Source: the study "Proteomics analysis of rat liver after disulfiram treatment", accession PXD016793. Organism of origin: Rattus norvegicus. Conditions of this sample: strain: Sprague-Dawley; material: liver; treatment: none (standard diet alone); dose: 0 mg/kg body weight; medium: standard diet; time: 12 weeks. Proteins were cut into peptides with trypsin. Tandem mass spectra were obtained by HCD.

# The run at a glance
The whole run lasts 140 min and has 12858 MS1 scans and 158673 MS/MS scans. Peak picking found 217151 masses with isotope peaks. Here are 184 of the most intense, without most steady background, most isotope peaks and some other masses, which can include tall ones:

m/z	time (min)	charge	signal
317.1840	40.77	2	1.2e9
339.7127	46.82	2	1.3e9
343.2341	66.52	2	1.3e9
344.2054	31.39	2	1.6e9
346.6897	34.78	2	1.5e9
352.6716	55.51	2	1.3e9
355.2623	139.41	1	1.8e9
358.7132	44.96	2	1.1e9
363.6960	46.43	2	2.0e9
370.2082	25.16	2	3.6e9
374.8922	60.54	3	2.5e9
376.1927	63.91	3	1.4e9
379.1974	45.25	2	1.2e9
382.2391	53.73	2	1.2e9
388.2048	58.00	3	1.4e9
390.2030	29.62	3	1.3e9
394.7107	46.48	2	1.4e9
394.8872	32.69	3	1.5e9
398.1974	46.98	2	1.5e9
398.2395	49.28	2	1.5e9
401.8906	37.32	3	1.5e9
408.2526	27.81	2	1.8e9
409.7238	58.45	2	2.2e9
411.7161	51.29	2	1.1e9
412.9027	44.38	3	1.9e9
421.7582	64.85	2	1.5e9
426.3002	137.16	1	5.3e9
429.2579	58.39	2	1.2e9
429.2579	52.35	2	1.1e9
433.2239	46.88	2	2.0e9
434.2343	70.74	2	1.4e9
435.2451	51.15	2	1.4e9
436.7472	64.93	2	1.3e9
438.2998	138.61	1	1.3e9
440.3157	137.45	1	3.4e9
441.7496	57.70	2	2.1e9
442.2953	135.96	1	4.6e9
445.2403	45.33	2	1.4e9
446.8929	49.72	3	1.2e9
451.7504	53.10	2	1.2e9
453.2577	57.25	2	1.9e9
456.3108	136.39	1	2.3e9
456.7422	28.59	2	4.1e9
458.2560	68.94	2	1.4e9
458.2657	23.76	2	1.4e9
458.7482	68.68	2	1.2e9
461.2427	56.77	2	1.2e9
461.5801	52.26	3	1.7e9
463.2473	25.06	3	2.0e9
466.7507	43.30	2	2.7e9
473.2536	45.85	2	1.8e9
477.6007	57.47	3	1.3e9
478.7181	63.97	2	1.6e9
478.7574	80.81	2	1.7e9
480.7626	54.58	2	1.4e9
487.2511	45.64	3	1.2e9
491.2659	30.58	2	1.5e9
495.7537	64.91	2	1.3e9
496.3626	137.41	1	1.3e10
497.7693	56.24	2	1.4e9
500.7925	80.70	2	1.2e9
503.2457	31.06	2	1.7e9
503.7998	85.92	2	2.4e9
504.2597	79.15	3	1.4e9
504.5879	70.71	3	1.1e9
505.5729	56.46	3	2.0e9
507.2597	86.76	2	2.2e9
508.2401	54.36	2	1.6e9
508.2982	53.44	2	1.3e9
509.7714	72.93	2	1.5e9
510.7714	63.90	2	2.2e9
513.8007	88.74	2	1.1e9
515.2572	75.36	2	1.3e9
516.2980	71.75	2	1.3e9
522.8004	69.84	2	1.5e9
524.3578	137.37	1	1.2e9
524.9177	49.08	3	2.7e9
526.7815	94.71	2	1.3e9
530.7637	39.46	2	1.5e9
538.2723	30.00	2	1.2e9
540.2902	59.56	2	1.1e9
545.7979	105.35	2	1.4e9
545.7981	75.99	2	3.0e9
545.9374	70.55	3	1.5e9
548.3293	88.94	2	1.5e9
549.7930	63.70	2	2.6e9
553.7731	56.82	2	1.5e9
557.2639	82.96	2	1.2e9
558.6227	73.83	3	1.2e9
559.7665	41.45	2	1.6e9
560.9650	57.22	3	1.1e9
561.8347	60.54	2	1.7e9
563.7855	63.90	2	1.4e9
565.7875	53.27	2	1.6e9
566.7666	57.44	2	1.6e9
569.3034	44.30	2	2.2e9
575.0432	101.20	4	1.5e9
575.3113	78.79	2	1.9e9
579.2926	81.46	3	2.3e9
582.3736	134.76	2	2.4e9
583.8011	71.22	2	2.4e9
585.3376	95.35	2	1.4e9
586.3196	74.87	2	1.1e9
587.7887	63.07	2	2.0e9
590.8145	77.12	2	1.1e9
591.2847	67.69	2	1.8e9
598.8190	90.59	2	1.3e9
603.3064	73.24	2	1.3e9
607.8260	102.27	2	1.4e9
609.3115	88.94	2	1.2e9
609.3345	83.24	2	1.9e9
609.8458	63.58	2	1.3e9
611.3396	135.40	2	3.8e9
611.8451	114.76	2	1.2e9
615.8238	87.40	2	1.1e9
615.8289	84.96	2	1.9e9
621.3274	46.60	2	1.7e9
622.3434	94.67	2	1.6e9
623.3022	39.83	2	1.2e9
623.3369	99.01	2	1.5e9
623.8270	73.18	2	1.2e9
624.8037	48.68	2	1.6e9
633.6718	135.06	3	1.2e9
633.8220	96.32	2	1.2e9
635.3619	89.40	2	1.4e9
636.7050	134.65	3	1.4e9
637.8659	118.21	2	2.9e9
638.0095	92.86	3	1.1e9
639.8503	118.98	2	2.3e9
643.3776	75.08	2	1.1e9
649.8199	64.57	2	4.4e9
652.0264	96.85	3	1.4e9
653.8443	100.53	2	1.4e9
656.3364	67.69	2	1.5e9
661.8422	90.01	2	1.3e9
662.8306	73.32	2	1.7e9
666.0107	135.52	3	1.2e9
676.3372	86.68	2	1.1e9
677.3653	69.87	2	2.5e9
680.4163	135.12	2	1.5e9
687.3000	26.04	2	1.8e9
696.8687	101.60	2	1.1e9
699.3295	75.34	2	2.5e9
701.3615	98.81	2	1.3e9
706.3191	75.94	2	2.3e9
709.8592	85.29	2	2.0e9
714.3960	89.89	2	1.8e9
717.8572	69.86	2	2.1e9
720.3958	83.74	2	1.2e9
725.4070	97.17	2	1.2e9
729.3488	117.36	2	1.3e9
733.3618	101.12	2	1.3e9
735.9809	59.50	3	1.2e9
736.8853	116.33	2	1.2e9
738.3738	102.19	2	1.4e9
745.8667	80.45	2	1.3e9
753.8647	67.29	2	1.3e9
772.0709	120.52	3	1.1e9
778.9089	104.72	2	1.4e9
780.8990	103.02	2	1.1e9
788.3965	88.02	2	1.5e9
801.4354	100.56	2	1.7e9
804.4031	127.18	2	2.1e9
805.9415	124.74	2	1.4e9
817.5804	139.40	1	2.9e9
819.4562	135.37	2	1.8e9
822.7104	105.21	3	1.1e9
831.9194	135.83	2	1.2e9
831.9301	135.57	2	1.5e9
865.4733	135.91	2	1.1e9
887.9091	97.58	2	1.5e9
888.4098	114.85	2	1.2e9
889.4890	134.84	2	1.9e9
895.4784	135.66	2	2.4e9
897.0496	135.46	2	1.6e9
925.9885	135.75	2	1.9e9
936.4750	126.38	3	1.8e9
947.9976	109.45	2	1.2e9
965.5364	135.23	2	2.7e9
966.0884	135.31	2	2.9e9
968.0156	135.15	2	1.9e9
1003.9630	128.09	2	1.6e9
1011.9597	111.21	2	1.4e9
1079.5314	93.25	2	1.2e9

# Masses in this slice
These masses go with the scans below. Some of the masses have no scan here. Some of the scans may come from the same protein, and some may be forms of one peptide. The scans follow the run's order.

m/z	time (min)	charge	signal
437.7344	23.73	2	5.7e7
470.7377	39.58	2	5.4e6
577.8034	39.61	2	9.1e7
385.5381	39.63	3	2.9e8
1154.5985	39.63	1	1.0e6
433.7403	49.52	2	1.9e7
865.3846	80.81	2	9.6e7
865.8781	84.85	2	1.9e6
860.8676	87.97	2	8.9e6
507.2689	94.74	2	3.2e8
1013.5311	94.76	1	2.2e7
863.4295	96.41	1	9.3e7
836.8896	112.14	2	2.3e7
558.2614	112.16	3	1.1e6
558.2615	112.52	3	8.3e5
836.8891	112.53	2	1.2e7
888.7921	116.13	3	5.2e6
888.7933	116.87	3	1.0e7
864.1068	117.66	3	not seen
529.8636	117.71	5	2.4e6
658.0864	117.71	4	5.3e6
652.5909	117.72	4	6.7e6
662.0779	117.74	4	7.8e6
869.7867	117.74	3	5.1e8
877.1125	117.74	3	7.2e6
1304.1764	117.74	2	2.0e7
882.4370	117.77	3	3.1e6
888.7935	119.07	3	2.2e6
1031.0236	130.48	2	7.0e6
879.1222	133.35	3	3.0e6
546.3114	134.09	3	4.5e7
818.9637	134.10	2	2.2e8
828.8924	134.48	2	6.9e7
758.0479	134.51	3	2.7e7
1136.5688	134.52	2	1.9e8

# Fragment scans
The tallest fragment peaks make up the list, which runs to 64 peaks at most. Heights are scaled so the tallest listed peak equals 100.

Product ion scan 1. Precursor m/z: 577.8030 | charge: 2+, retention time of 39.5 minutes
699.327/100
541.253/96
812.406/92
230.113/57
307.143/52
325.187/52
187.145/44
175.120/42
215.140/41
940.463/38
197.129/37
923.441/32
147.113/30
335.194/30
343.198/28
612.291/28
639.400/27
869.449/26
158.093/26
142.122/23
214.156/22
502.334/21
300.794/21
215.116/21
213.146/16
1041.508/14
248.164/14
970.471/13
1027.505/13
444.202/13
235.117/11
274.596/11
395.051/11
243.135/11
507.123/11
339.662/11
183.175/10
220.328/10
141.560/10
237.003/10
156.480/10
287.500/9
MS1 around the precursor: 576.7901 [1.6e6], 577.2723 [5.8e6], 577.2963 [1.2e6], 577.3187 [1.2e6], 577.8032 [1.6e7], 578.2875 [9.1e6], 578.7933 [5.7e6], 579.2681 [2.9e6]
Identified fragments: {"y1": 147.113, "a2": 187.145, "b2-H2O": 197.129, "b2": 215.140, "internal-TQ": 230.113, "internal-PH": 235.117, "y2": 307.143, "b3-H2O": 325.187, "b3": 343.198, "y3": 444.202, "y4": 541.253, "y5": 612.291, "y6": 699.327, "y7": 812.406, "y8-NH3": 923.441, "y8": 940.463, "y9": 1041.508}
Candidates, best first:
1. ITQLSAPHC(cam)K (99%)

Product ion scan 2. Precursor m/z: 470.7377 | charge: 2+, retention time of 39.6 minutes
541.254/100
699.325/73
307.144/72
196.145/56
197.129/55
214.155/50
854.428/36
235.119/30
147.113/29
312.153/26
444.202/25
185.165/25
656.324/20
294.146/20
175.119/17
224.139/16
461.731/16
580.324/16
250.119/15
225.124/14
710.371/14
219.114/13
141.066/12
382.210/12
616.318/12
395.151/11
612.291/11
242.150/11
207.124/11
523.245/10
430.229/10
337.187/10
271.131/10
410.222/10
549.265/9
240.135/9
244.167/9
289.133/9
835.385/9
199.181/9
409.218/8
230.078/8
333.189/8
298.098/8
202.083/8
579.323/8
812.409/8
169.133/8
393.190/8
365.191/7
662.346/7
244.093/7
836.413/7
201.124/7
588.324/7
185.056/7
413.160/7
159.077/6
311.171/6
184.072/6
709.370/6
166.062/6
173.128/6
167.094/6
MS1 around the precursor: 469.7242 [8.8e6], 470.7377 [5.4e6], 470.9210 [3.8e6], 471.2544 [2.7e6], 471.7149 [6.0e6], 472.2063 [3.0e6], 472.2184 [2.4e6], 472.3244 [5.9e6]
Relative to scan 1, this peptide measures about 214.13 Da lighter. Recurring here: that scan's y1, y2, y3, y4, y5, y6 and y7.
Identified fragments: {"internal-SA-H2O": 141.066, "y1": 147.113, "internal-SA": 159.077, "internal-LS-CO": 173.128, "internal-LS": 201.124, "internal-PH-CO": 207.124, "a2": 214.155, "b2-H2O": 224.139, "b2-NH3": 225.124, "internal-PH": 235.119, "b2": 242.150, "y4++": 271.131, "y2-H2O": 289.133, "internal-HC(cam)": 298.098, "y2": 307.144, "b3-H2O": 311.171, "b3-NH3": 312.153, "b4-H2O": 382.210, "internal-SAPH": 393.190, "internal-PHC(cam)": 395.151, "y3": 444.202, "prec-H2O++": 461.731, "y4-H2O": 523.245, "y4": 541.254, "y5": 612.291, "b6-H2O": 616.318, "y6": 699.325, "y7": 812.409}
Candidates, best first:
1. QLSAPHC(cam)K (99%)

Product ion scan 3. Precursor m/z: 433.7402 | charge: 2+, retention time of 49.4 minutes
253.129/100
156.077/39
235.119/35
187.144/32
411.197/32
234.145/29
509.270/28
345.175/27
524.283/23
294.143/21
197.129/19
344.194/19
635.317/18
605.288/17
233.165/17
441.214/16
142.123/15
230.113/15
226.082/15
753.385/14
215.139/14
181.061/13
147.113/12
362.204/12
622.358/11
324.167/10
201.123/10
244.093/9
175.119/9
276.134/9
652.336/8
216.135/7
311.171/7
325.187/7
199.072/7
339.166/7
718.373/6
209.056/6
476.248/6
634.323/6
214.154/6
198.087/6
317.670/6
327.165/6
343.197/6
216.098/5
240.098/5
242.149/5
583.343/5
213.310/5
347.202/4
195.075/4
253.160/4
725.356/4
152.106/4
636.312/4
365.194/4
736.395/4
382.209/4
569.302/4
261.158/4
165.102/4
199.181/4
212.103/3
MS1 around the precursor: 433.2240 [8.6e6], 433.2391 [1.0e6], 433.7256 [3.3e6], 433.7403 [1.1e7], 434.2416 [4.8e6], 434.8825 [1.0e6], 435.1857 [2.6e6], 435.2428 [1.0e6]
Against scan 1, the neutral mass is about 288.13 Da lighter. Recurring here: scan 1's b2 and b3. Moved by the same mass: scan 1's y3 to 156.077 (y1 here), y4 to 253.129 (y2 here), y5 to 324.167 (y3 here), y6 to 411.197 (y4 here), y7 to 524.283 (y5 here).
Identified fragments: {"y1": 156.077, "a2": 187.144, "b2-H2O": 197.129, "internal-LS": 201.123, "internal-TQ-H2O": 212.103, "internal-QL-CO": 214.154, "b2": 215.139, "internal-TQ": 230.113, "y2-H2O": 235.119, "internal-QL": 242.149, "y2": 253.129, "y6-H2O++": 317.670, "y3": 324.167, "b3-H2O": 325.187, "b3": 343.197, "y4": 411.197, "y5": 524.283, "y6-NH3": 635.317, "y6": 652.336, "y7": 753.385}
Candidates, best first:
1. ITQLSAPH (99%)

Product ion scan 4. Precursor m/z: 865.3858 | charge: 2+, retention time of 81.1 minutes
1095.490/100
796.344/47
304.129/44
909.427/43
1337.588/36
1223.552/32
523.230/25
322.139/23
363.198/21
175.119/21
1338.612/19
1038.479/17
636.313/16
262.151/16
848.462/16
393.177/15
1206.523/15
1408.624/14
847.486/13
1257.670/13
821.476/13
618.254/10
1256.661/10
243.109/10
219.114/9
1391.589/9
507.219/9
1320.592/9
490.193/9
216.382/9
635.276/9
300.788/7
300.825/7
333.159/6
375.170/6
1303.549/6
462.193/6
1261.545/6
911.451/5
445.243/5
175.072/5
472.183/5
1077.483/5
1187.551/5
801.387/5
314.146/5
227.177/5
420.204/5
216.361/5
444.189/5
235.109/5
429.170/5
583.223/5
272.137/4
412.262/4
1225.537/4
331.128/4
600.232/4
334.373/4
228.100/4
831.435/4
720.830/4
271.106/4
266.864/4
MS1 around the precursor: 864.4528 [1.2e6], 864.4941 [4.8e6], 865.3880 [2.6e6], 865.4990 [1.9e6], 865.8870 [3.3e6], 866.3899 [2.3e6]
Identified fragments: {"b2": 175.072, "y1": 175.119, "internal-FA": 219.114, "internal-SF": 235.109, "internal-NQ": 243.109, "y2": 262.151, "b3-H2O": 304.129, "internal-ANQ": 314.146, "b3": 322.139, "y3": 363.198, "b4-H2O": 375.170, "b4": 393.177, "internal-NQGE": 429.170, "b5-NH3": 490.193, "b5": 507.219, "y4": 523.230, "b6-NH3": 618.254, "b6": 635.276, "y5": 636.313, "y6": 796.344, "y7": 909.427, "y8": 1038.479, "y9-H2O": 1077.483, "y9": 1095.490, "y10-NH3": 1206.523, "y10": 1223.552, "y11": 1337.588, "y12-NH3": 1391.589, "y12": 1408.624}
Candidates, best first:
1. SSFANQGEIC(cam)LC(cam)TSR (99%)

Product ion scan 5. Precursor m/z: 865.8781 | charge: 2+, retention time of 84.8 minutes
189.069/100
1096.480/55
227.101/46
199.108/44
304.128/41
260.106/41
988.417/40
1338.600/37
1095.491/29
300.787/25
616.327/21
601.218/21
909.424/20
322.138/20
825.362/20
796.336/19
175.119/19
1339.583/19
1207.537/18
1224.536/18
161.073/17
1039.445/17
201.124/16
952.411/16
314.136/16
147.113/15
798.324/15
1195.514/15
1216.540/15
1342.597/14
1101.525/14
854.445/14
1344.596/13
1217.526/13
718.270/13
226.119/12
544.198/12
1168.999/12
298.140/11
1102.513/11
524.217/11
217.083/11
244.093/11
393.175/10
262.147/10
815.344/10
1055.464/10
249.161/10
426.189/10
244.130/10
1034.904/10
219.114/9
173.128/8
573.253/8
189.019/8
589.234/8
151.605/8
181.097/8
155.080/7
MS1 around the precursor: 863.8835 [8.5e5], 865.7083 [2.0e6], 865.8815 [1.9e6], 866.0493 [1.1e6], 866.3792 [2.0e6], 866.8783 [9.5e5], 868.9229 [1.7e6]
Identified fragments: {"y1": 175.119, "y2": 262.147, "b3-H2O": 304.128, "b3": 322.138, "b4": 393.175, "y6": 796.336, "y7": 909.424, "y9": 1095.491, "y10": 1224.536, "y11": 1338.600}
Candidates, best first:
1. SSFANQ(deam)GEIC(cam)LC(cam)TSR (35%)

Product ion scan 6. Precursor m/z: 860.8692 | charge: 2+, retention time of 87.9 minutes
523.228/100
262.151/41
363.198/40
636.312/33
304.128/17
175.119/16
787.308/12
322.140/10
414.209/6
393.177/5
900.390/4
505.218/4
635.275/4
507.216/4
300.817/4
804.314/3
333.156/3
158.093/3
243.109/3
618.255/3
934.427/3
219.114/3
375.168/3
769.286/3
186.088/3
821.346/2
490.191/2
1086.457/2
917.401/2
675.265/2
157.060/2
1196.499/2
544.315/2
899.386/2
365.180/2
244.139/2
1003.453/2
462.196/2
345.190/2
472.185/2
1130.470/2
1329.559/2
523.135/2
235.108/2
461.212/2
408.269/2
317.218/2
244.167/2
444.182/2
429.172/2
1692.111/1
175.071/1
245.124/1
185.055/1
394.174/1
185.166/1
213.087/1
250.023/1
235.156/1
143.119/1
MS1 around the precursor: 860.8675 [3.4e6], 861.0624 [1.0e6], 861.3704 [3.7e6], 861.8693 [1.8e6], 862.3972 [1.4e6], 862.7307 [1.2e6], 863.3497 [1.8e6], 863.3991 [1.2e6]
Against scan 4, the neutral mass is about 9.03 Da lighter. Shared peaks include that scan's b4, b5, b6, y1, y2, y3, y4 and y5. Shifted by that mass: that scan's y6 to 787.308, y7 to 900.390, y9 to 1086.457.
Identified fragments: {"b2-H2O": 157.060, "y1-NH3": 158.093, "b2": 175.071, "y1": 175.119, "internal-AN": 186.088, "internal-FA": 219.114, "internal-SF": 235.108, "internal-NQ": 243.109, "y2-H2O": 244.139, "y2-NH3": 245.124, "y2": 262.151, "b3-H2O": 304.128, "b3": 322.140, "internal-FAN": 333.156, "y3-H2O": 345.190, "y3": 363.198, "a4": 365.180, "b4-H2O": 375.168, "b4": 393.177, "internal-NQGE": 429.172, "internal-FANQ": 461.212, "b5-NH3": 490.191, "y4-H2O": 505.218, "b5": 507.216, "y4": 523.228, "b6-NH3": 618.255, "b6": 635.275, "y5": 636.312, "y6": 787.308, "b8-NH3": 804.314, "b8": 821.346, "y7": 900.390, "b9-NH3": 917.401, "b9": 934.427, "y9": 1086.457, "y10-H2O": 1196.499}
Candidates, best first:
1. SSFANQGEIC(triox)LC(cam)TSR (90%)

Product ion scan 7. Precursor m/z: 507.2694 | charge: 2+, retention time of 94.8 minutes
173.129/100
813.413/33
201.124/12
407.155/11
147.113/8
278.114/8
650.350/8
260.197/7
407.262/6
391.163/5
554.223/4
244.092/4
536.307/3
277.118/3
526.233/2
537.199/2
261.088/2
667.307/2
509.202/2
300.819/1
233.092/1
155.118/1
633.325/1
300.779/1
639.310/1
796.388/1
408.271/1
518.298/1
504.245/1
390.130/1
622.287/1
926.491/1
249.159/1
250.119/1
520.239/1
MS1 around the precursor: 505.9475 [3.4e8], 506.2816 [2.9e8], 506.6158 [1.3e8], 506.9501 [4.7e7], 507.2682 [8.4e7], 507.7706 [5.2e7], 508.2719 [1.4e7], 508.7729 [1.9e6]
Identified fragments: {"y1": 147.113, "a2": 173.129, "b2": 201.124, "internal-NE": 244.092, "internal-YN-CO": 250.119, "y2": 260.197, "internal-EF": 277.118, "internal-YN": 278.114, "internal-NEF": 391.163, "internal-YNE": 407.155, "y3": 407.262, "internal-NEFL": 504.245, "y4-H2O": 518.298, "internal-IYNE": 520.239, "y4": 536.307, "internal-YNEF": 554.223, "y5-NH3": 633.325, "y5": 650.350, "y6-NH3": 796.388, "y6": 813.413, "y7": 926.491}
Candidates, best first:
1. SIYNEFLK (99%)

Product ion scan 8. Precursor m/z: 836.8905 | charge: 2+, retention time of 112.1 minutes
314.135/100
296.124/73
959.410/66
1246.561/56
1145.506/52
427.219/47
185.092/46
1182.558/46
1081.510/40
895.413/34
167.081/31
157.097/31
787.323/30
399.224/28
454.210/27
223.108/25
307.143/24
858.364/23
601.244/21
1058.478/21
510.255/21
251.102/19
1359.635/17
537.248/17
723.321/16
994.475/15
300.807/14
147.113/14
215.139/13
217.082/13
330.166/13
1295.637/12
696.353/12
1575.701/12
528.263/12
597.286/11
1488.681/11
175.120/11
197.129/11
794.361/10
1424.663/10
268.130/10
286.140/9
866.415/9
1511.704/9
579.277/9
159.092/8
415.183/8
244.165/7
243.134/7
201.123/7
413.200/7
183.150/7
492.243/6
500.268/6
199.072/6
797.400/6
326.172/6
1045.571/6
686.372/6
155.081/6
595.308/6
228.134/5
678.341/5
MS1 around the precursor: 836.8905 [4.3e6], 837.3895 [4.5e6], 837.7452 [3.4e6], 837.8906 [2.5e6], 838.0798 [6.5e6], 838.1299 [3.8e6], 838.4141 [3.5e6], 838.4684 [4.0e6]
Identified fragments: {"y1": 147.113, "a2": 157.097, "imm(W)": 159.092, "b2-H2O": 167.081, "b2": 185.092, "internal-LT-H2O": 197.129, "internal-SE-H2O": 199.072, "internal-VT": 201.123, "internal-LT": 215.139, "internal-SE": 217.082, "internal-EL": 243.134, "a3": 286.140, "b3-H2O": 296.124, "y2": 307.143, "b3": 314.135, "internal-SEL": 330.166, "a4": 399.224, "b4": 427.219, "y3": 454.210, "a5": 500.268, "b5-H2O": 510.255, "b5": 528.263, "y4-CH4SO": 537.248, "b6-H2O": 597.286, "y4": 601.244, "b7-H2O": 696.353, "y5": 787.323, "y6-CH4SO": 794.361, "b8-H2O": 797.400, "y6": 858.364, "y7-CH4SO": 895.413, "y7": 959.410, "y8-CH4SO": 994.475, "y8": 1058.478, "y9-CH4SO": 1081.510, "y9": 1145.506, "y10-CH4SO": 1182.558, "y10": 1246.561, "y11-CH4SO": 1295.637, "y11": 1359.635, "y12": 1488.681, "y13": 1575.701}
Candidates, best first:
1. PSELTSVTAWM(ox)FC(cam)K (99%)

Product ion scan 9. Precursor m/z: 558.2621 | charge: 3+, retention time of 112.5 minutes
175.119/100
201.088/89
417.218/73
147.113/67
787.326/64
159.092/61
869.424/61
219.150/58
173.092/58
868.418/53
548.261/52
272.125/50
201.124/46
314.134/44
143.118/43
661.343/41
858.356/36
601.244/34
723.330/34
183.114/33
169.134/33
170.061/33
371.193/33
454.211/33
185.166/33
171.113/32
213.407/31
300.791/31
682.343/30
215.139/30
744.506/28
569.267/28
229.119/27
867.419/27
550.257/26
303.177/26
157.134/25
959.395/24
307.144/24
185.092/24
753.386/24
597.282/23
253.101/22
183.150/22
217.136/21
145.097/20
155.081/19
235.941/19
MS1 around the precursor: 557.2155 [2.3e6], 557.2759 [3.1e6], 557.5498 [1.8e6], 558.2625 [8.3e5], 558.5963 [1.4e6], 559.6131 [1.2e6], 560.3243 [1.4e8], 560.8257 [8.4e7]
Same neutral mass as scan 8, at another charge and at about the same time. Recurring here: scan 8's b3, y1, y2, y3, y4, y5, y6 and y7.
Identified fragments: {"y1": 147.113, "imm(W)": 159.092, "b2": 185.092, "y2": 307.144, "b3": 314.134, "y3": 454.211, "b6-H2O": 597.282, "y4": 601.244, "y5-CH4SO": 723.330, "y5": 787.326, "y6": 858.356, "y7": 959.395}
Candidates, best first:
1. PSELTSVTAWM(ox)FC(cam)K (98%)

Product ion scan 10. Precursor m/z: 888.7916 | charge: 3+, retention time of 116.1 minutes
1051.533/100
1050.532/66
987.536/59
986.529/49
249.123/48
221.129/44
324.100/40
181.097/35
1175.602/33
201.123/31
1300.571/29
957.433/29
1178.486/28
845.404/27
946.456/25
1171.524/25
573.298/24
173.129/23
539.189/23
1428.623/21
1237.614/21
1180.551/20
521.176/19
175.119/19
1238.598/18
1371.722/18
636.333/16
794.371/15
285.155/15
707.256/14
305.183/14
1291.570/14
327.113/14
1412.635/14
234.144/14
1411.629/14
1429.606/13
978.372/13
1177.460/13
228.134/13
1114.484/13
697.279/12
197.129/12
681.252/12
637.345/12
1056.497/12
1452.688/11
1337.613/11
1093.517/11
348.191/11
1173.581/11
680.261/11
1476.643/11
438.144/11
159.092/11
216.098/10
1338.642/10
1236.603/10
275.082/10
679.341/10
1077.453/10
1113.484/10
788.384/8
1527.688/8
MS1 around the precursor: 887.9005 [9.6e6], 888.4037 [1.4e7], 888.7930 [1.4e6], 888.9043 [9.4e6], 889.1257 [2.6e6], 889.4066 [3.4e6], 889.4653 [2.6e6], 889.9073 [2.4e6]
Identified fragments: {"y1": 175.119, "y5": 573.298, "y7": 788.384, "y8": 845.404, "y9": 946.456, "y10": 1093.517, "b11": 1175.602, "y11": 1180.551, "b24-H2O++": 1236.603, "b13": 1371.722}
Candidates, best first:
1. VGEALVSH(cam)PEVPVISFTGSQPTAER (25%)

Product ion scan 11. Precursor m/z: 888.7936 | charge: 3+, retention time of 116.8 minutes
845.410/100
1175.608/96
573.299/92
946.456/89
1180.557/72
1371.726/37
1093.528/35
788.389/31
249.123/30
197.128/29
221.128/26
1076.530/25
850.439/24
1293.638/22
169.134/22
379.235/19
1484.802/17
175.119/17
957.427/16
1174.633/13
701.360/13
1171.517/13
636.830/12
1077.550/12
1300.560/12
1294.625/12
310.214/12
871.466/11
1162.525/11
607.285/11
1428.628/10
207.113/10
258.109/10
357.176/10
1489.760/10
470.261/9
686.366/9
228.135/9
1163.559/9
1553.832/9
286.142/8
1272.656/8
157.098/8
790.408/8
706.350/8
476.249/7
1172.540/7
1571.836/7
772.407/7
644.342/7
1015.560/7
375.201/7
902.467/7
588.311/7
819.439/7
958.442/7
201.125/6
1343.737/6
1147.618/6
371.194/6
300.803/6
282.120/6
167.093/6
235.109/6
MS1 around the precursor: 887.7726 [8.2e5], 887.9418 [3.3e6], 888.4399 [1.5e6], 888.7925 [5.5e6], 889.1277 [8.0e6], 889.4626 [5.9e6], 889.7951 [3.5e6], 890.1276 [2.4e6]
Identified fragments: {"b2": 157.098, "internal-VP-CO": 169.134, "y1": 175.119, "internal-VP": 197.128, "internal-IS": 201.125, "internal-SF-CO": 207.113, "internal-FT-CO": 221.128, "internal-SF": 235.109, "internal-FT": 249.123, "internal-GEA": 258.109, "internal-SH(cam)": 282.120, "b3": 286.142, "internal-PVI": 310.214, "b4": 357.176, "internal-GEAL": 371.194, "y3": 375.201, "b5": 470.261, "y4": 476.249, "y5": 573.299, "b11++": 588.311, "b12++": 636.830, "b13++": 686.366, "y6": 701.360, "y7": 788.389, "y8": 845.410, "b8": 850.439, "y9": 946.456, "b10": 1076.530, "y10": 1093.528, "b11": 1175.608, "y11": 1180.557, "b12": 1272.656, "y12": 1293.638, "a13": 1343.737, "b13": 1371.726, "b14": 1484.802, "y14": 1489.760, "b15-H2O": 1553.832, "b15": 1571.836}
Candidates, best first:
1. VGEALVSH(cam)PEVPVISFTGSQPTAER (70%)

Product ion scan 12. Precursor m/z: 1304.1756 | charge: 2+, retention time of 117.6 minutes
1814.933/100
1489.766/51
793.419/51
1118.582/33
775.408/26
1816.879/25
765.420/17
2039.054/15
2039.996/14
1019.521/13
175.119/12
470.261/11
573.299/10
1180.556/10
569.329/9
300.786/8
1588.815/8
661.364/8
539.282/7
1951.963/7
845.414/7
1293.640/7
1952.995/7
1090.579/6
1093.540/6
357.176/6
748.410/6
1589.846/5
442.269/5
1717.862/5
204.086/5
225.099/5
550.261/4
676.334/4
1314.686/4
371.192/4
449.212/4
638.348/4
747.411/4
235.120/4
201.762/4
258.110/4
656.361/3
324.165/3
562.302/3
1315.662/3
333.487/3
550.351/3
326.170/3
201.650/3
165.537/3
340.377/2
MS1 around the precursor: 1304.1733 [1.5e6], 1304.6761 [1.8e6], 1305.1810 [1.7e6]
Identified fragments: {"y1": 175.119, "internal-SH": 225.099, "internal-HP": 235.120, "internal-GEA": 258.110, "internal-VSH": 324.165, "internal-PEV": 326.170, "b4": 357.176, "internal-GEAL": 371.192, "a5": 442.269, "b5": 470.261, "b6": 569.329, "y5": 573.299, "b7-H2O": 638.348, "b7": 656.361, "a8": 765.420, "b8-H2O": 775.408, "b8": 793.419, "y8": 845.414, "b10": 1019.521, "y10": 1093.540, "b11": 1118.582, "y11": 1180.556, "y12": 1293.640, "b13": 1314.686, "y14": 1489.766, "y15": 1588.815, "y16": 1717.862, "y17": 1814.933, "y18": 1951.963}
Candidates, best first:
1. VGEALVSHPEVPVISFTGSQPTAER (99%)

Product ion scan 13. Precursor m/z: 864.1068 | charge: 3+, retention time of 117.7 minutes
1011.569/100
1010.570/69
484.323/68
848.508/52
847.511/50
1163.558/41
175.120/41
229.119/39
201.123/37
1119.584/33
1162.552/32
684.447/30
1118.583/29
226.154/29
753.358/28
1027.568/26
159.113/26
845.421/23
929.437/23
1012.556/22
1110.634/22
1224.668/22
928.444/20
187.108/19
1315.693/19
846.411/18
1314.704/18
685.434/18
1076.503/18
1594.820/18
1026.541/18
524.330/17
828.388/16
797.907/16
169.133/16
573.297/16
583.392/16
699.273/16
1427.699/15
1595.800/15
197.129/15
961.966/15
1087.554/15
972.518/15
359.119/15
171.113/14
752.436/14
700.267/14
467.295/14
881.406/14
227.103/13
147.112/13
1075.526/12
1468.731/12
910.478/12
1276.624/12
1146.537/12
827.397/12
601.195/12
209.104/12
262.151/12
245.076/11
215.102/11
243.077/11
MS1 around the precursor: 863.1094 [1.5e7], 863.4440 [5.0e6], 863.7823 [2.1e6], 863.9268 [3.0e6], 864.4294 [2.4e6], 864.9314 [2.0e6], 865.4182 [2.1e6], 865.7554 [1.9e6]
Identified fragments: {"y1": 175.120, "y5": 573.297, "y7-H2O": 753.358, "y8": 828.388, "b18++": 910.478, "y9": 929.437, "y10": 1076.503, "b11": 1118.583, "b11 M+1": 1119.584, "y12": 1276.624, "b13": 1314.704}
Candidates, best first:
1. VGEALVSHPEVPVISFTGSQ(-nh3)PTAER (35%)

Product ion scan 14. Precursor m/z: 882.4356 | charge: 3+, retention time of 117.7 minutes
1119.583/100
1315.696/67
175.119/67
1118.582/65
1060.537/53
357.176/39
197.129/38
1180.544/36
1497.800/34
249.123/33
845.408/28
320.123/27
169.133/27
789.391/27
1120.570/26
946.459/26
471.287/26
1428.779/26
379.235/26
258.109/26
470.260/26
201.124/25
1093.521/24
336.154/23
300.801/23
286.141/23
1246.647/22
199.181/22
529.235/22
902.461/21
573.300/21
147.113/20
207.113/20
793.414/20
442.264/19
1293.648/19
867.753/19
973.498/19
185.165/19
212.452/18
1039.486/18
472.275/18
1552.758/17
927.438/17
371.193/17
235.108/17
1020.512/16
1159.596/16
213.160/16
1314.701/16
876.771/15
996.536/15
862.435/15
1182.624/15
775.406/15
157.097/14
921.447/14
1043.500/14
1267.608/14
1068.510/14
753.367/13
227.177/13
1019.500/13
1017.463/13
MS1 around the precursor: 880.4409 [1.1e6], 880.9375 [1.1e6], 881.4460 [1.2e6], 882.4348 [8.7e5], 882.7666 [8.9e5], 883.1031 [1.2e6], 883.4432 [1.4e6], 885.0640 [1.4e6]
Against scan 12, this peptide measures about 37.95 Da heavier. Recurring here: that scan's b5, b8, y1, y5, y8, y10, y11 and y12.
Identified fragments: {"b2": 157.097, "y1": 175.119, "internal-GEA": 258.109, "b3": 286.141, "internal-SFT": 336.154, "b4": 357.176, "internal-GEAL": 371.193, "a5": 442.264, "b5": 470.260, "b10++": 529.235, "y5": 573.300, "b8-H2O": 775.406, "b8": 793.414, "y8": 845.408, "y9": 946.459, "y10": 1093.521, "y11": 1180.544, "y12": 1293.648, "b15": 1552.758}
Candidates, best first:
1. VGEALVSHPEVPVISFTGSQPTAER + a calcium ion in place of two protons (+37.947 Da) (site open) (90%)

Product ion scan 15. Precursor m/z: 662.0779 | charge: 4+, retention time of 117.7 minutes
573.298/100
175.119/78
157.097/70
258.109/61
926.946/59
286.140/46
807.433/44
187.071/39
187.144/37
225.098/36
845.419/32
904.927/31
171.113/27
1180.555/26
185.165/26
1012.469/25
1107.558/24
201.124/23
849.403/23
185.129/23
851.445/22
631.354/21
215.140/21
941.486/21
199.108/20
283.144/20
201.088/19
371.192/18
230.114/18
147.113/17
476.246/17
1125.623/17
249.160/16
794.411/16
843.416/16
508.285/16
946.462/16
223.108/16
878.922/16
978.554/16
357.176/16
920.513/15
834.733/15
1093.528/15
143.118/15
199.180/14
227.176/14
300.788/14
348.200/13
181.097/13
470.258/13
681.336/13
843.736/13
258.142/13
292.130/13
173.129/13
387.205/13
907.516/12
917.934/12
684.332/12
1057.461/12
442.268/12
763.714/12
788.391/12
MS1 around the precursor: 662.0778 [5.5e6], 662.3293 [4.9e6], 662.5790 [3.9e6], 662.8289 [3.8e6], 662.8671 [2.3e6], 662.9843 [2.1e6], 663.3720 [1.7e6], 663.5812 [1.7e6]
Same neutral mass as scan 14, at another charge and at about the same time. The peaks in common include that scan's b4, b5, y1, y5, y8, y9, y10 and y11.
Identified fragments: {"b2": 157.097, "y1": 175.119, "y4-NH3++": 230.114, "internal-GEA": 258.109, "a3": 258.142, "b3": 286.140, "b4": 357.176, "internal-GEAL": 371.192, "a5": 442.268, "b5": 470.258, "y4": 476.246, "y5": 573.298, "y6-NH3": 684.332, "y21+++": 763.714, "y7": 788.391, "y8": 845.419, "y24+++": 849.403, "y17-H2O++": 917.934, "y17++": 926.946, "y9": 946.462, "b10": 1057.461, "y10": 1093.528, "y11": 1180.555}
Candidates, best first:
1. VGEALVSHPEVPVISFTGSQPTAER with a calcium ion in place of two protons (+37.947 Da); the site is not settled (90%)

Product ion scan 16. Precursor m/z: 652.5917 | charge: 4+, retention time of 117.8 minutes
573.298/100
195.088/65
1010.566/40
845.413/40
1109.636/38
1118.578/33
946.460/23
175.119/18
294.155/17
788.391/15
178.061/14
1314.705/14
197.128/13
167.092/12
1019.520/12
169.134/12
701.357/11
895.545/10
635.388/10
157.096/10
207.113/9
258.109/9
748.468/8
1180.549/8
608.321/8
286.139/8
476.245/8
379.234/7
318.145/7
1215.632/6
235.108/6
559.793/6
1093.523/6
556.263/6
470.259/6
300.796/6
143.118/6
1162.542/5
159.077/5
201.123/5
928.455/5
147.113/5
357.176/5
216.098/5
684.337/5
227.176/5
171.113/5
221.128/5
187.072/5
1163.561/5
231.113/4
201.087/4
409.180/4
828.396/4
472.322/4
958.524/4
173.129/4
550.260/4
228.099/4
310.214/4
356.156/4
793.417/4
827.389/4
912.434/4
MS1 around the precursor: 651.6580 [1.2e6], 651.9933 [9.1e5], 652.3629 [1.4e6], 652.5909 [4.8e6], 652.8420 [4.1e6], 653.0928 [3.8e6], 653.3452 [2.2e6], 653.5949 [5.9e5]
Same neutral mass as scan 12, at another charge and at about the same time. The peaks in common include scan 12's b10, b11, b13, y1, y5, y8, y10 and y11.
Identified fragments: {"b2": 157.096, "internal-TG": 159.077, "internal-VP-CO": 169.134, "internal-IS-CO": 173.129, "y1": 175.119, "internal-GE": 187.072, "internal-VP": 197.128, "internal-EA": 201.087, "internal-IS": 201.123, "internal-SF-CO": 207.113, "internal-SQ": 216.098, "internal-SF": 235.108, "internal-GEA": 258.109, "b3": 286.139, "internal-PVI": 310.214, "b4": 357.176, "b5": 470.259, "y4": 476.245, "y5-NH3": 556.263, "b11++": 559.793, "y5": 573.298, "b12++": 608.321, "y6-NH3": 684.337, "y6": 701.357, "y7": 788.391, "b8": 793.417, "y8-H2O": 827.389, "y8-H2O M+1": 828.396, "y8": 845.413, "y9-H2O": 928.455, "y9": 946.460, "b10": 1019.520, "y10": 1093.523, "b11": 1118.578, "y11-H2O": 1162.542, "y11": 1180.549, "b12": 1215.632, "b13": 1314.705}
Candidates, best first:
1. VGEALVSHPEVPVISFTGSQPTAER (99%)
Likely co-fragmented peptide: GHVDFIYLALR [z=2] - b2 195.088, b3 294.155, b4 409.180, y4 472.322, y5 635.388, y6 748.468, y8 1010.566, y9 1109.636

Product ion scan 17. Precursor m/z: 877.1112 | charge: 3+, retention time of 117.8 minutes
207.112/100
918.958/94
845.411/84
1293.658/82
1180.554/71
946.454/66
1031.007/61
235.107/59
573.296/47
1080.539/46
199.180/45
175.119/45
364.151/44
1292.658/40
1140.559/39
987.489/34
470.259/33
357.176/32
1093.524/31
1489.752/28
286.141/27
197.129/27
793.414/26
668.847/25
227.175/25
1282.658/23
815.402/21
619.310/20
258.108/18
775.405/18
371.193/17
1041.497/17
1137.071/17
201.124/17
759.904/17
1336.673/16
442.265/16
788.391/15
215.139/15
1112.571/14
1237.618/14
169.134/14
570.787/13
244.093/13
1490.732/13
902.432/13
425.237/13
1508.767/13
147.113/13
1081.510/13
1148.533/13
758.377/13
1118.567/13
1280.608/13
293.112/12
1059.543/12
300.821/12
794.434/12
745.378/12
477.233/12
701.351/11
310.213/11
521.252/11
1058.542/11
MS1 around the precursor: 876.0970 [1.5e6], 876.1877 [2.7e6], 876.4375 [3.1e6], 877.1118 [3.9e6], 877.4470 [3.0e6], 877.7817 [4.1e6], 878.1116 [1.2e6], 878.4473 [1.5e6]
Compared with scan 16, this peptide measures about 21.97 Da heavier. Recurring here: that scan's y1, y5, y6, y7, y8, y9, y10 and y11. Moved by the same mass, divided by the ion's charge: that scan's b10 to 1041.497, b11 to 1140.559, b11++ to 570.787, b12 to 1237.618, b12++ to 619.310.
Identified fragments: {"internal-VP-CO": 169.134, "y1": 175.119, "internal-VP": 197.129, "internal-IS": 201.124, "internal-SF-CO": 207.112, "internal-SF": 235.107, "internal-GEA": 258.108, "b3": 286.141, "internal-PVI": 310.213, "b4": 357.176, "internal-GEAL": 371.193, "a5": 442.265, "b5": 470.259, "b10++": 521.252, "b11++": 570.787, "y5": 573.296, "b12++": 619.310, "b13++": 668.847, "y6": 701.351, "y14++": 745.378, "b15-H2O++": 759.904, "b8-H2O": 775.405, "y7": 788.391, "b8": 793.414, "y8": 845.411, "y17++": 918.958, "y9": 946.454, "y18++": 987.489, "y19++": 1031.007, "b10": 1041.497, "y20++": 1080.539, "y10": 1093.524, "a11": 1112.571, "y21++": 1137.071, "b11": 1140.559, "y11": 1180.554, "b12": 1237.618, "y12": 1293.658, "b13": 1336.673, "y14": 1489.752}
Candidates, best first:
1. VGEALVSHPEVPVISFTGSQPTAER plus a sodium ion in place of a proton (+21.982 Da), site not determined (90%)

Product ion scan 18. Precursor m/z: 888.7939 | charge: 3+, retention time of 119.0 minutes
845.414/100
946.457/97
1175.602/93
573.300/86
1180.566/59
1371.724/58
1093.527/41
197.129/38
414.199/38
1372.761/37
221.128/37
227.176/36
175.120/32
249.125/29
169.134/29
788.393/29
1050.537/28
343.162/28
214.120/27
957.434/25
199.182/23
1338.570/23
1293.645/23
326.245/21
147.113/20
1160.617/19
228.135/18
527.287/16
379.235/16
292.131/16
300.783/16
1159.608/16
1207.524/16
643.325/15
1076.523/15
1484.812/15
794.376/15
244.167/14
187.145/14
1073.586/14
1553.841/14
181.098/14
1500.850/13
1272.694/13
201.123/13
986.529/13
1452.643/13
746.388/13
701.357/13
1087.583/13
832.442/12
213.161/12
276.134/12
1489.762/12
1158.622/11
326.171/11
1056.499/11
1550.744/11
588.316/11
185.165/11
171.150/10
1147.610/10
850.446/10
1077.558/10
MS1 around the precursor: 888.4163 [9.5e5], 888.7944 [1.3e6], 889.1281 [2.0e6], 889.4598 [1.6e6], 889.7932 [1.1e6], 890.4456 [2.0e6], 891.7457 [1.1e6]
Identified fragments: {"internal-VP-CO": 169.134, "y1": 175.120, "internal-LV-CO": 185.165, "internal-VP": 197.129, "internal-IS": 201.123, "internal-LV": 213.161, "b2": 214.120, "internal-FT-CO": 221.128, "internal-FT": 249.125, "internal-PEV": 326.171, "b3": 343.162, "b4": 414.199, "b5": 527.287, "y5": 573.300, "b11++": 588.316, "y6": 701.357, "y7": 788.393, "b8-H2O": 832.442, "y8": 845.414, "b8": 850.446, "y9": 946.457, "b10": 1076.523, "y10": 1093.527, "a11": 1147.610, "b11": 1175.602, "y11": 1180.566, "y12": 1293.645, "b13": 1371.724, "b14": 1484.812, "y14": 1489.762, "b15-H2O": 1553.841}
Candidates, best first:
1. (cam)-VGEALVSHPEVPVISFTGSQPTAER (50%)
2. VGE(cam)ALVSHPEVPVISFTGSQPTAER (5%)
The doubt is over which residue is modified.

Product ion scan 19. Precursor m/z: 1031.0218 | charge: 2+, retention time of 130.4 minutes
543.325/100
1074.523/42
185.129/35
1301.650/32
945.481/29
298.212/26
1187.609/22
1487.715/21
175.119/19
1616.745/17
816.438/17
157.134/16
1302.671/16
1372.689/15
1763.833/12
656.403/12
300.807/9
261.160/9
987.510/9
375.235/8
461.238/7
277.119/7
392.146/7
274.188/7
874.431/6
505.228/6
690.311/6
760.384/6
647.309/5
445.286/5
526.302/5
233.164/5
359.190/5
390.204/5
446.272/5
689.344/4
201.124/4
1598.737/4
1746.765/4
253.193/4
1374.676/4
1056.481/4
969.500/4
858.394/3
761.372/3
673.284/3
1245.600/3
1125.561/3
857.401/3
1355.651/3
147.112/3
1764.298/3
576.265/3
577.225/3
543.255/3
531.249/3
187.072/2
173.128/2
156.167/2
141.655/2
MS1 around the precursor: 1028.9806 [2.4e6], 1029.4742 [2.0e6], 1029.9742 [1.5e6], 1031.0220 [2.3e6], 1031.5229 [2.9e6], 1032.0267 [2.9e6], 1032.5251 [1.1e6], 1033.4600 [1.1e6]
Identified fragments: {"a2": 157.134, "internal-TV-CO": 173.128, "y1": 175.119, "b2": 185.129, "internal-DA": 187.072, "internal-TV": 201.124, "internal-IF-CO": 233.164, "internal-IF": 261.160, "y2": 274.188, "internal-FE": 277.119, "b3": 298.212, "y3": 375.235, "internal-IFE": 390.204, "internal-FED": 392.146, "y4": 446.272, "internal-IFED": 505.228, "y5-NH3": 526.302, "y5": 543.325, "y6": 656.403, "b6": 689.344, "b7": 760.384, "y7": 816.438, "b8-NH3": 857.401, "b8": 874.431, "y8": 945.481, "b9-H2O": 969.500, "b9": 987.510, "y9": 1074.523, "y10": 1187.609, "b11": 1245.600, "y11": 1301.650, "y12-NH3": 1355.651, "y12": 1372.689, "y13": 1487.715, "b14-NH3": 1598.737, "y14": 1616.745, "y15": 1763.833}
Candidates, best first:
1. AIIFEDANLEEC(cam)IPATVR (99%)

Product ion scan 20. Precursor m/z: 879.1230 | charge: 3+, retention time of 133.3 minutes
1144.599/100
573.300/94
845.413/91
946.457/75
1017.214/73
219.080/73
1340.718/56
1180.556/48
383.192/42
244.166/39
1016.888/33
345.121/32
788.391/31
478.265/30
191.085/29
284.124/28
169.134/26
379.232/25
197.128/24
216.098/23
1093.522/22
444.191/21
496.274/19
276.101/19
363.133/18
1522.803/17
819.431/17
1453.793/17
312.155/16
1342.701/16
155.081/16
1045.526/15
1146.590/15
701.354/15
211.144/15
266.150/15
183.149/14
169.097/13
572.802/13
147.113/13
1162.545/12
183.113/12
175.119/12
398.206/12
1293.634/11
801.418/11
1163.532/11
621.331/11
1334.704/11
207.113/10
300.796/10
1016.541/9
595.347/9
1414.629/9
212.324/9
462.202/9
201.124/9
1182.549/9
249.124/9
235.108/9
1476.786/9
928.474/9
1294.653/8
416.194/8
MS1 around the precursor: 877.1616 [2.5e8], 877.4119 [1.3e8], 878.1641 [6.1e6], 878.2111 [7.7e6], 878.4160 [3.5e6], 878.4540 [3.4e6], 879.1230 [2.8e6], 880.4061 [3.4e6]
Identified fragments: {"y1": 175.119, "internal-QPTA": 398.206, "y5": 573.300, "y6": 701.354, "y7": 788.391, "y8": 845.413, "y9": 946.457, "y10": 1093.522, "b11": 1146.590, "y11-H2O": 1162.545, "y11-NH3": 1163.532, "y11": 1180.556, "y12": 1293.634, "b13": 1342.701}
Candidates, best first:
1. VGEALVS(fo)HPEVPVISFTGSQPTAER (25%)
2. (fo)-VGEALVSHPEVPVISFTGSQPTAER (5%)
The doubt is over which residue is modified.

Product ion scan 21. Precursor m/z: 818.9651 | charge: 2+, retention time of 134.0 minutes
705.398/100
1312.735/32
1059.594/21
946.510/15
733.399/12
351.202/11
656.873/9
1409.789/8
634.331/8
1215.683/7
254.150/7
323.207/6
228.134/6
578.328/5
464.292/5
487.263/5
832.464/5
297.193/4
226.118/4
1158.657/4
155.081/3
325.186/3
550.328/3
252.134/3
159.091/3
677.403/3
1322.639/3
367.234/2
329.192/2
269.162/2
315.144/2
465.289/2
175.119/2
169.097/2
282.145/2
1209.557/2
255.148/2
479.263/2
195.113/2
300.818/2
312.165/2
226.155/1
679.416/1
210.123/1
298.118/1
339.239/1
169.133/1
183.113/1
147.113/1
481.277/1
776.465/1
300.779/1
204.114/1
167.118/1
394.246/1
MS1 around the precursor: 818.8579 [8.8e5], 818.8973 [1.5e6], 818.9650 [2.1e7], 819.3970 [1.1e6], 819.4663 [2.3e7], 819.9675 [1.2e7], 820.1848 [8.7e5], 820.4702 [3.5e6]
Identified fragments: {"internal-PG": 155.081, "internal-PP-CO": 167.118, "y1": 175.119, "internal-PP": 195.113, "b3-H2O": 210.123, "b3": 228.134, "internal-PPG": 252.134, "internal-GVP": 254.150, "y2-NH3": 255.148, "a4": 297.193, "y3-NH3": 312.165, "b4": 325.186, "y3": 329.192, "internal-GVPP": 351.202, "internal-PGVI": 367.234, "b6": 479.263, "internal-PGVIN": 481.277, "y5": 487.263, "b7": 578.328, "y6": 634.331, "y13++": 656.873, "y14++": 705.398, "y7": 733.399, "y8": 832.464, "y9": 946.510, "y10": 1059.594, "y11": 1158.657, "y12": 1215.683, "y13": 1312.735, "y14": 1409.789}
Candidates, best first:
1. AGVPPGVINVVFGTGPR (99%)

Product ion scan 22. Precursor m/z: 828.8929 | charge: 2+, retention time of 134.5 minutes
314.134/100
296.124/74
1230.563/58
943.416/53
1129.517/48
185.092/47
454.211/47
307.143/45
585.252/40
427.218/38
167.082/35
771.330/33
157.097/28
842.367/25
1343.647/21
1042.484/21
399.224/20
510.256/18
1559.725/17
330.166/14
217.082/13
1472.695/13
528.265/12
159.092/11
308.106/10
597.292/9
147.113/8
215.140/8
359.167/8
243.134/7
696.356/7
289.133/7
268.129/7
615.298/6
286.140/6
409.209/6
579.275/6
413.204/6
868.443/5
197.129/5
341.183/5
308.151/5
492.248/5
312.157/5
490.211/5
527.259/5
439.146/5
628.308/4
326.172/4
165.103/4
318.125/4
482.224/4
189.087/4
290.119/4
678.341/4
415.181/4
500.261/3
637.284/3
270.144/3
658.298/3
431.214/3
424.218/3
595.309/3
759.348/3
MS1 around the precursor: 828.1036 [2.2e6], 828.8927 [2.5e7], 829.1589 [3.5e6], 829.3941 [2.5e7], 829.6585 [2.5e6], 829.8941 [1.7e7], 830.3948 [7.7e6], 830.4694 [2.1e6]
Against scan 9, the neutral mass is about 15.99 Da lighter. Recurring here: that scan's b2, b3, y1, y2 and y3. Moved by the same mass: scan 9's y4 to 585.252, y5 to 771.330, y6 to 842.367, y7 to 943.416.
Identified fragments: {"y1": 147.113, "a2": 157.097, "imm(W)": 159.092, "b2-H2O": 167.082, "b2": 185.092, "internal-TS": 189.087, "internal-LT-H2O": 197.129, "internal-LT": 215.140, "internal-SE": 217.082, "internal-EL": 243.134, "a3": 286.140, "y2-H2O": 289.133, "y2-NH3": 290.119, "b3-H2O": 296.124, "y2": 307.143, "internal-FC(cam)": 308.106, "internal-SEL-H2O": 312.157, "b3": 314.134, "internal-WM": 318.125, "internal-SEL": 330.166, "a4": 399.224, "b4-H2O": 409.209, "b4": 427.218, "internal-SELT": 431.214, "internal-MFC(cam)": 439.146, "y3": 454.211, "internal-TAWM": 490.211, "b5-H2O": 510.256, "b5": 528.265, "y4": 585.252, "b6-H2O": 597.292, "b6": 615.298, "b7-H2O": 696.356, "y5": 771.330, "y6": 842.367, "b9-H2O": 868.443, "y7": 943.416, "y8": 1042.484, "y9": 1129.517, "y10": 1230.563, "y11": 1343.647, "y12": 1472.695, "y13": 1559.725}
Candidates, best first:
1. PSELTSVTAWMFC(cam)K (99%)

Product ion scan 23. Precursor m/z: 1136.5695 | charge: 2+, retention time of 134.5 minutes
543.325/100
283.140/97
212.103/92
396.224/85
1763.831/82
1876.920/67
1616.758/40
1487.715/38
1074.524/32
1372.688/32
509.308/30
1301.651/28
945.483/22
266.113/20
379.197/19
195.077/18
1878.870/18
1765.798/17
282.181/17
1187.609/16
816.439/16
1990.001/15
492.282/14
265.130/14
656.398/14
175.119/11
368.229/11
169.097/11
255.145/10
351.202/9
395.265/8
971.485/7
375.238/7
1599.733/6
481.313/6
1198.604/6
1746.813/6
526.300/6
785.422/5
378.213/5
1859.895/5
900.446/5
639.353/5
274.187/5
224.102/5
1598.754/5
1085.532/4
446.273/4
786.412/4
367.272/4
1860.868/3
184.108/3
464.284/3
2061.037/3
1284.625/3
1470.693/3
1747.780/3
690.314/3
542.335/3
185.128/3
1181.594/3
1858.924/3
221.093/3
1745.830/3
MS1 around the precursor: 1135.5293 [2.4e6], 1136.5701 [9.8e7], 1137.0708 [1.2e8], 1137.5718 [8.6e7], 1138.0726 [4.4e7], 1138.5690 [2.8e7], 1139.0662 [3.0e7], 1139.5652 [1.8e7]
Relative to scan 19, the neutral mass is about 211.10 Da heavier. The peaks in common include that scan's y7, y8, y9, y10, y11, y12, y13 and y15. Shifted by that mass: that scan's b2 to 396.224 (b4 here), b3 to 509.308 (b5 here), b6 to 900.446 (b8 here), b7 to 971.485 (b9 here), b8 to 1085.532 (b10 here).
Identified fragments: {"internal-PA": 169.097, "y1": 175.119, "a2": 184.108, "internal-AI": 185.128, "b2-NH3": 195.077, "b2": 212.103, "a3": 255.145, "b3-H2O": 265.130, "b3-NH3": 266.113, "y2": 274.187, "internal-PAI": 282.181, "b3": 283.140, "a4": 368.229, "y3": 375.238, "b4-H2O": 378.213, "b4-NH3": 379.197, "internal-PAII": 395.265, "b4": 396.224, "y4": 446.273, "a5": 481.313, "b5-NH3": 492.282, "b5": 509.308, "y5-NH3": 526.300, "internal-PAIIF": 542.335, "y5": 543.325, "b6-NH3": 639.353, "b7": 785.422, "y7": 816.439, "b8": 900.446, "y8": 945.483, "b9": 971.485, "y9": 1074.524, "b10": 1085.532, "b11-NH3": 1181.594, "y10": 1187.609, "b11": 1198.604, "y11-NH3": 1284.625, "y11": 1301.651, "y12": 1372.688, "y13-NH3": 1470.693, "y13": 1487.715, "y14-H2O": 1598.754, "y14-NH3": 1599.733, "y15-H2O": 1745.830, "y15-NH3": 1746.813, "y15": 1763.831, "y16-NH3": 1859.895, "y16": 1876.920, "y17": 1990.001, "y18": 2061.037}
Candidates, best first:
1. NPAIIFEDANLEEC(cam)IPATVR (99%)

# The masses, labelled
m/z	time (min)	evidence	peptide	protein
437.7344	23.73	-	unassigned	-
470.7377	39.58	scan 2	QLSAPHC(cam)K	Aldh8a1
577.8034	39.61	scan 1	ITQLSAPHC(cam)K	Aldh8a1
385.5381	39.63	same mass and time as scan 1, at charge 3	ITQLSAPHC(cam)K	Aldh8a1
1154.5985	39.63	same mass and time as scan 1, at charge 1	ITQLSAPHC(cam)K	Aldh8a1
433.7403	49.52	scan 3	ITQLSAPH	Aldh8a1
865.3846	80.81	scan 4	SSFANQGEIC(cam)LC(cam)TSR	Aldh8a1
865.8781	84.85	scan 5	SSFANQ(deam)GEIC(cam)LC(cam)TSR (only a guess)	Aldh8a1, if the peptide is right
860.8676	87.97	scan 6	SSFANQGEIC(triox)LC(cam)TSR	Aldh8a1
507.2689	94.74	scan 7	SIYNEFLK	Aldh8a1
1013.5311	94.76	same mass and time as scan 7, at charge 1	SIYNEFLK	Aldh8a1
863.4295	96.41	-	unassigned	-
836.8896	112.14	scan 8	PSELTSVTAWM(ox)FC(cam)K	Aldh8a1
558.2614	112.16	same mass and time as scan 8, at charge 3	PSELTSVTAWM(ox)FC(cam)K	Aldh8a1
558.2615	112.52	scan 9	PSELTSVTAWM(ox)FC(cam)K	Aldh8a1
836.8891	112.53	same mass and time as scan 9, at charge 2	PSELTSVTAWM(ox)FC(cam)K	Aldh8a1
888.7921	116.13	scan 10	VGEALVSH(cam)PEVPVISFTGSQPTAER (only a guess)	Aldh8a1, if the peptide is right
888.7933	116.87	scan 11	VGEALVSH(cam)PEVPVISFTGSQPTAER (uncertain)	Aldh8a1, if the peptide is right
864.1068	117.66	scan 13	VGEALVSHPEVPVISFTGSQ(-nh3)PTAER (only a guess)	Aldh8a1, if the peptide is right
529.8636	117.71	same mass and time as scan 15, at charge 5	VGEALVSHPEVPVISFTGSQPTAER plus a calcium ion in place of two protons (+37.947 Da), site not determined	Aldh8a1
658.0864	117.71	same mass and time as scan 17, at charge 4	VGEALVSHPEVPVISFTGSQPTAER with a sodium ion in place of a proton (+21.982 Da); the site is not settled	Aldh8a1
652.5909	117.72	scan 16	VGEALVSHPEVPVISFTGSQPTAER	Aldh8a1
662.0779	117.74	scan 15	VGEALVSHPEVPVISFTGSQPTAER, carrying a calcium ion in place of two protons (+37.947 Da) at an undetermined site	Aldh8a1
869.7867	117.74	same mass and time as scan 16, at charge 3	VGEALVSHPEVPVISFTGSQPTAER	Aldh8a1
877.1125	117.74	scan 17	VGEALVSHPEVPVISFTGSQPTAER, carrying a sodium ion in place of a proton (+21.982 Da) at an undetermined site	Aldh8a1
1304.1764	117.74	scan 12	VGEALVSHPEVPVISFTGSQPTAER	Aldh8a1
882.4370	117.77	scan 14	VGEALVSHPEVPVISFTGSQPTAER and a calcium ion in place of two protons (+37.947 Da), position not fixed by the fragments	Aldh8a1
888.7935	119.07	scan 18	(cam)-VGEALVSHPEVPVISFTGSQPTAER (only a guess)	Aldh8a1, if the peptide is right
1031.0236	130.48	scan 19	AIIFEDANLEEC(cam)IPATVR	Aldh8a1
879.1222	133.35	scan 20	VGEALVS(fo)HPEVPVISFTGSQPTAER (only a guess)	Aldh8a1, if the peptide is right
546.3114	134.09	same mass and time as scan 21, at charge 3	AGVPPGVINVVFGTGPR	Aldh8a1
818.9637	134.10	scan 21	AGVPPGVINVVFGTGPR	Aldh8a1
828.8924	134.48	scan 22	PSELTSVTAWMFC(cam)K	Aldh8a1
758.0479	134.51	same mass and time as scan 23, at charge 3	NPAIIFEDANLEEC(cam)IPATVR	Aldh8a1
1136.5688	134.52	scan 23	NPAIIFEDANLEEC(cam)IPATVR	Aldh8a1

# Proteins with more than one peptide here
- Scans 1, 2, 3, 4, 6, 7, 8, 9, 12, 14, 15, 16, 17, 19, 21, 22 and 23: 10 peptides of 2-aminomuconic semialdehyde dehydrogenase (Aldh8a1, D3ZXY4). These scans cover residues 179-192, 197-248, 258-292 and 298-305 of its 487 residues. Scans 5, 10, 11, 13, 18 and 20 may belong here too.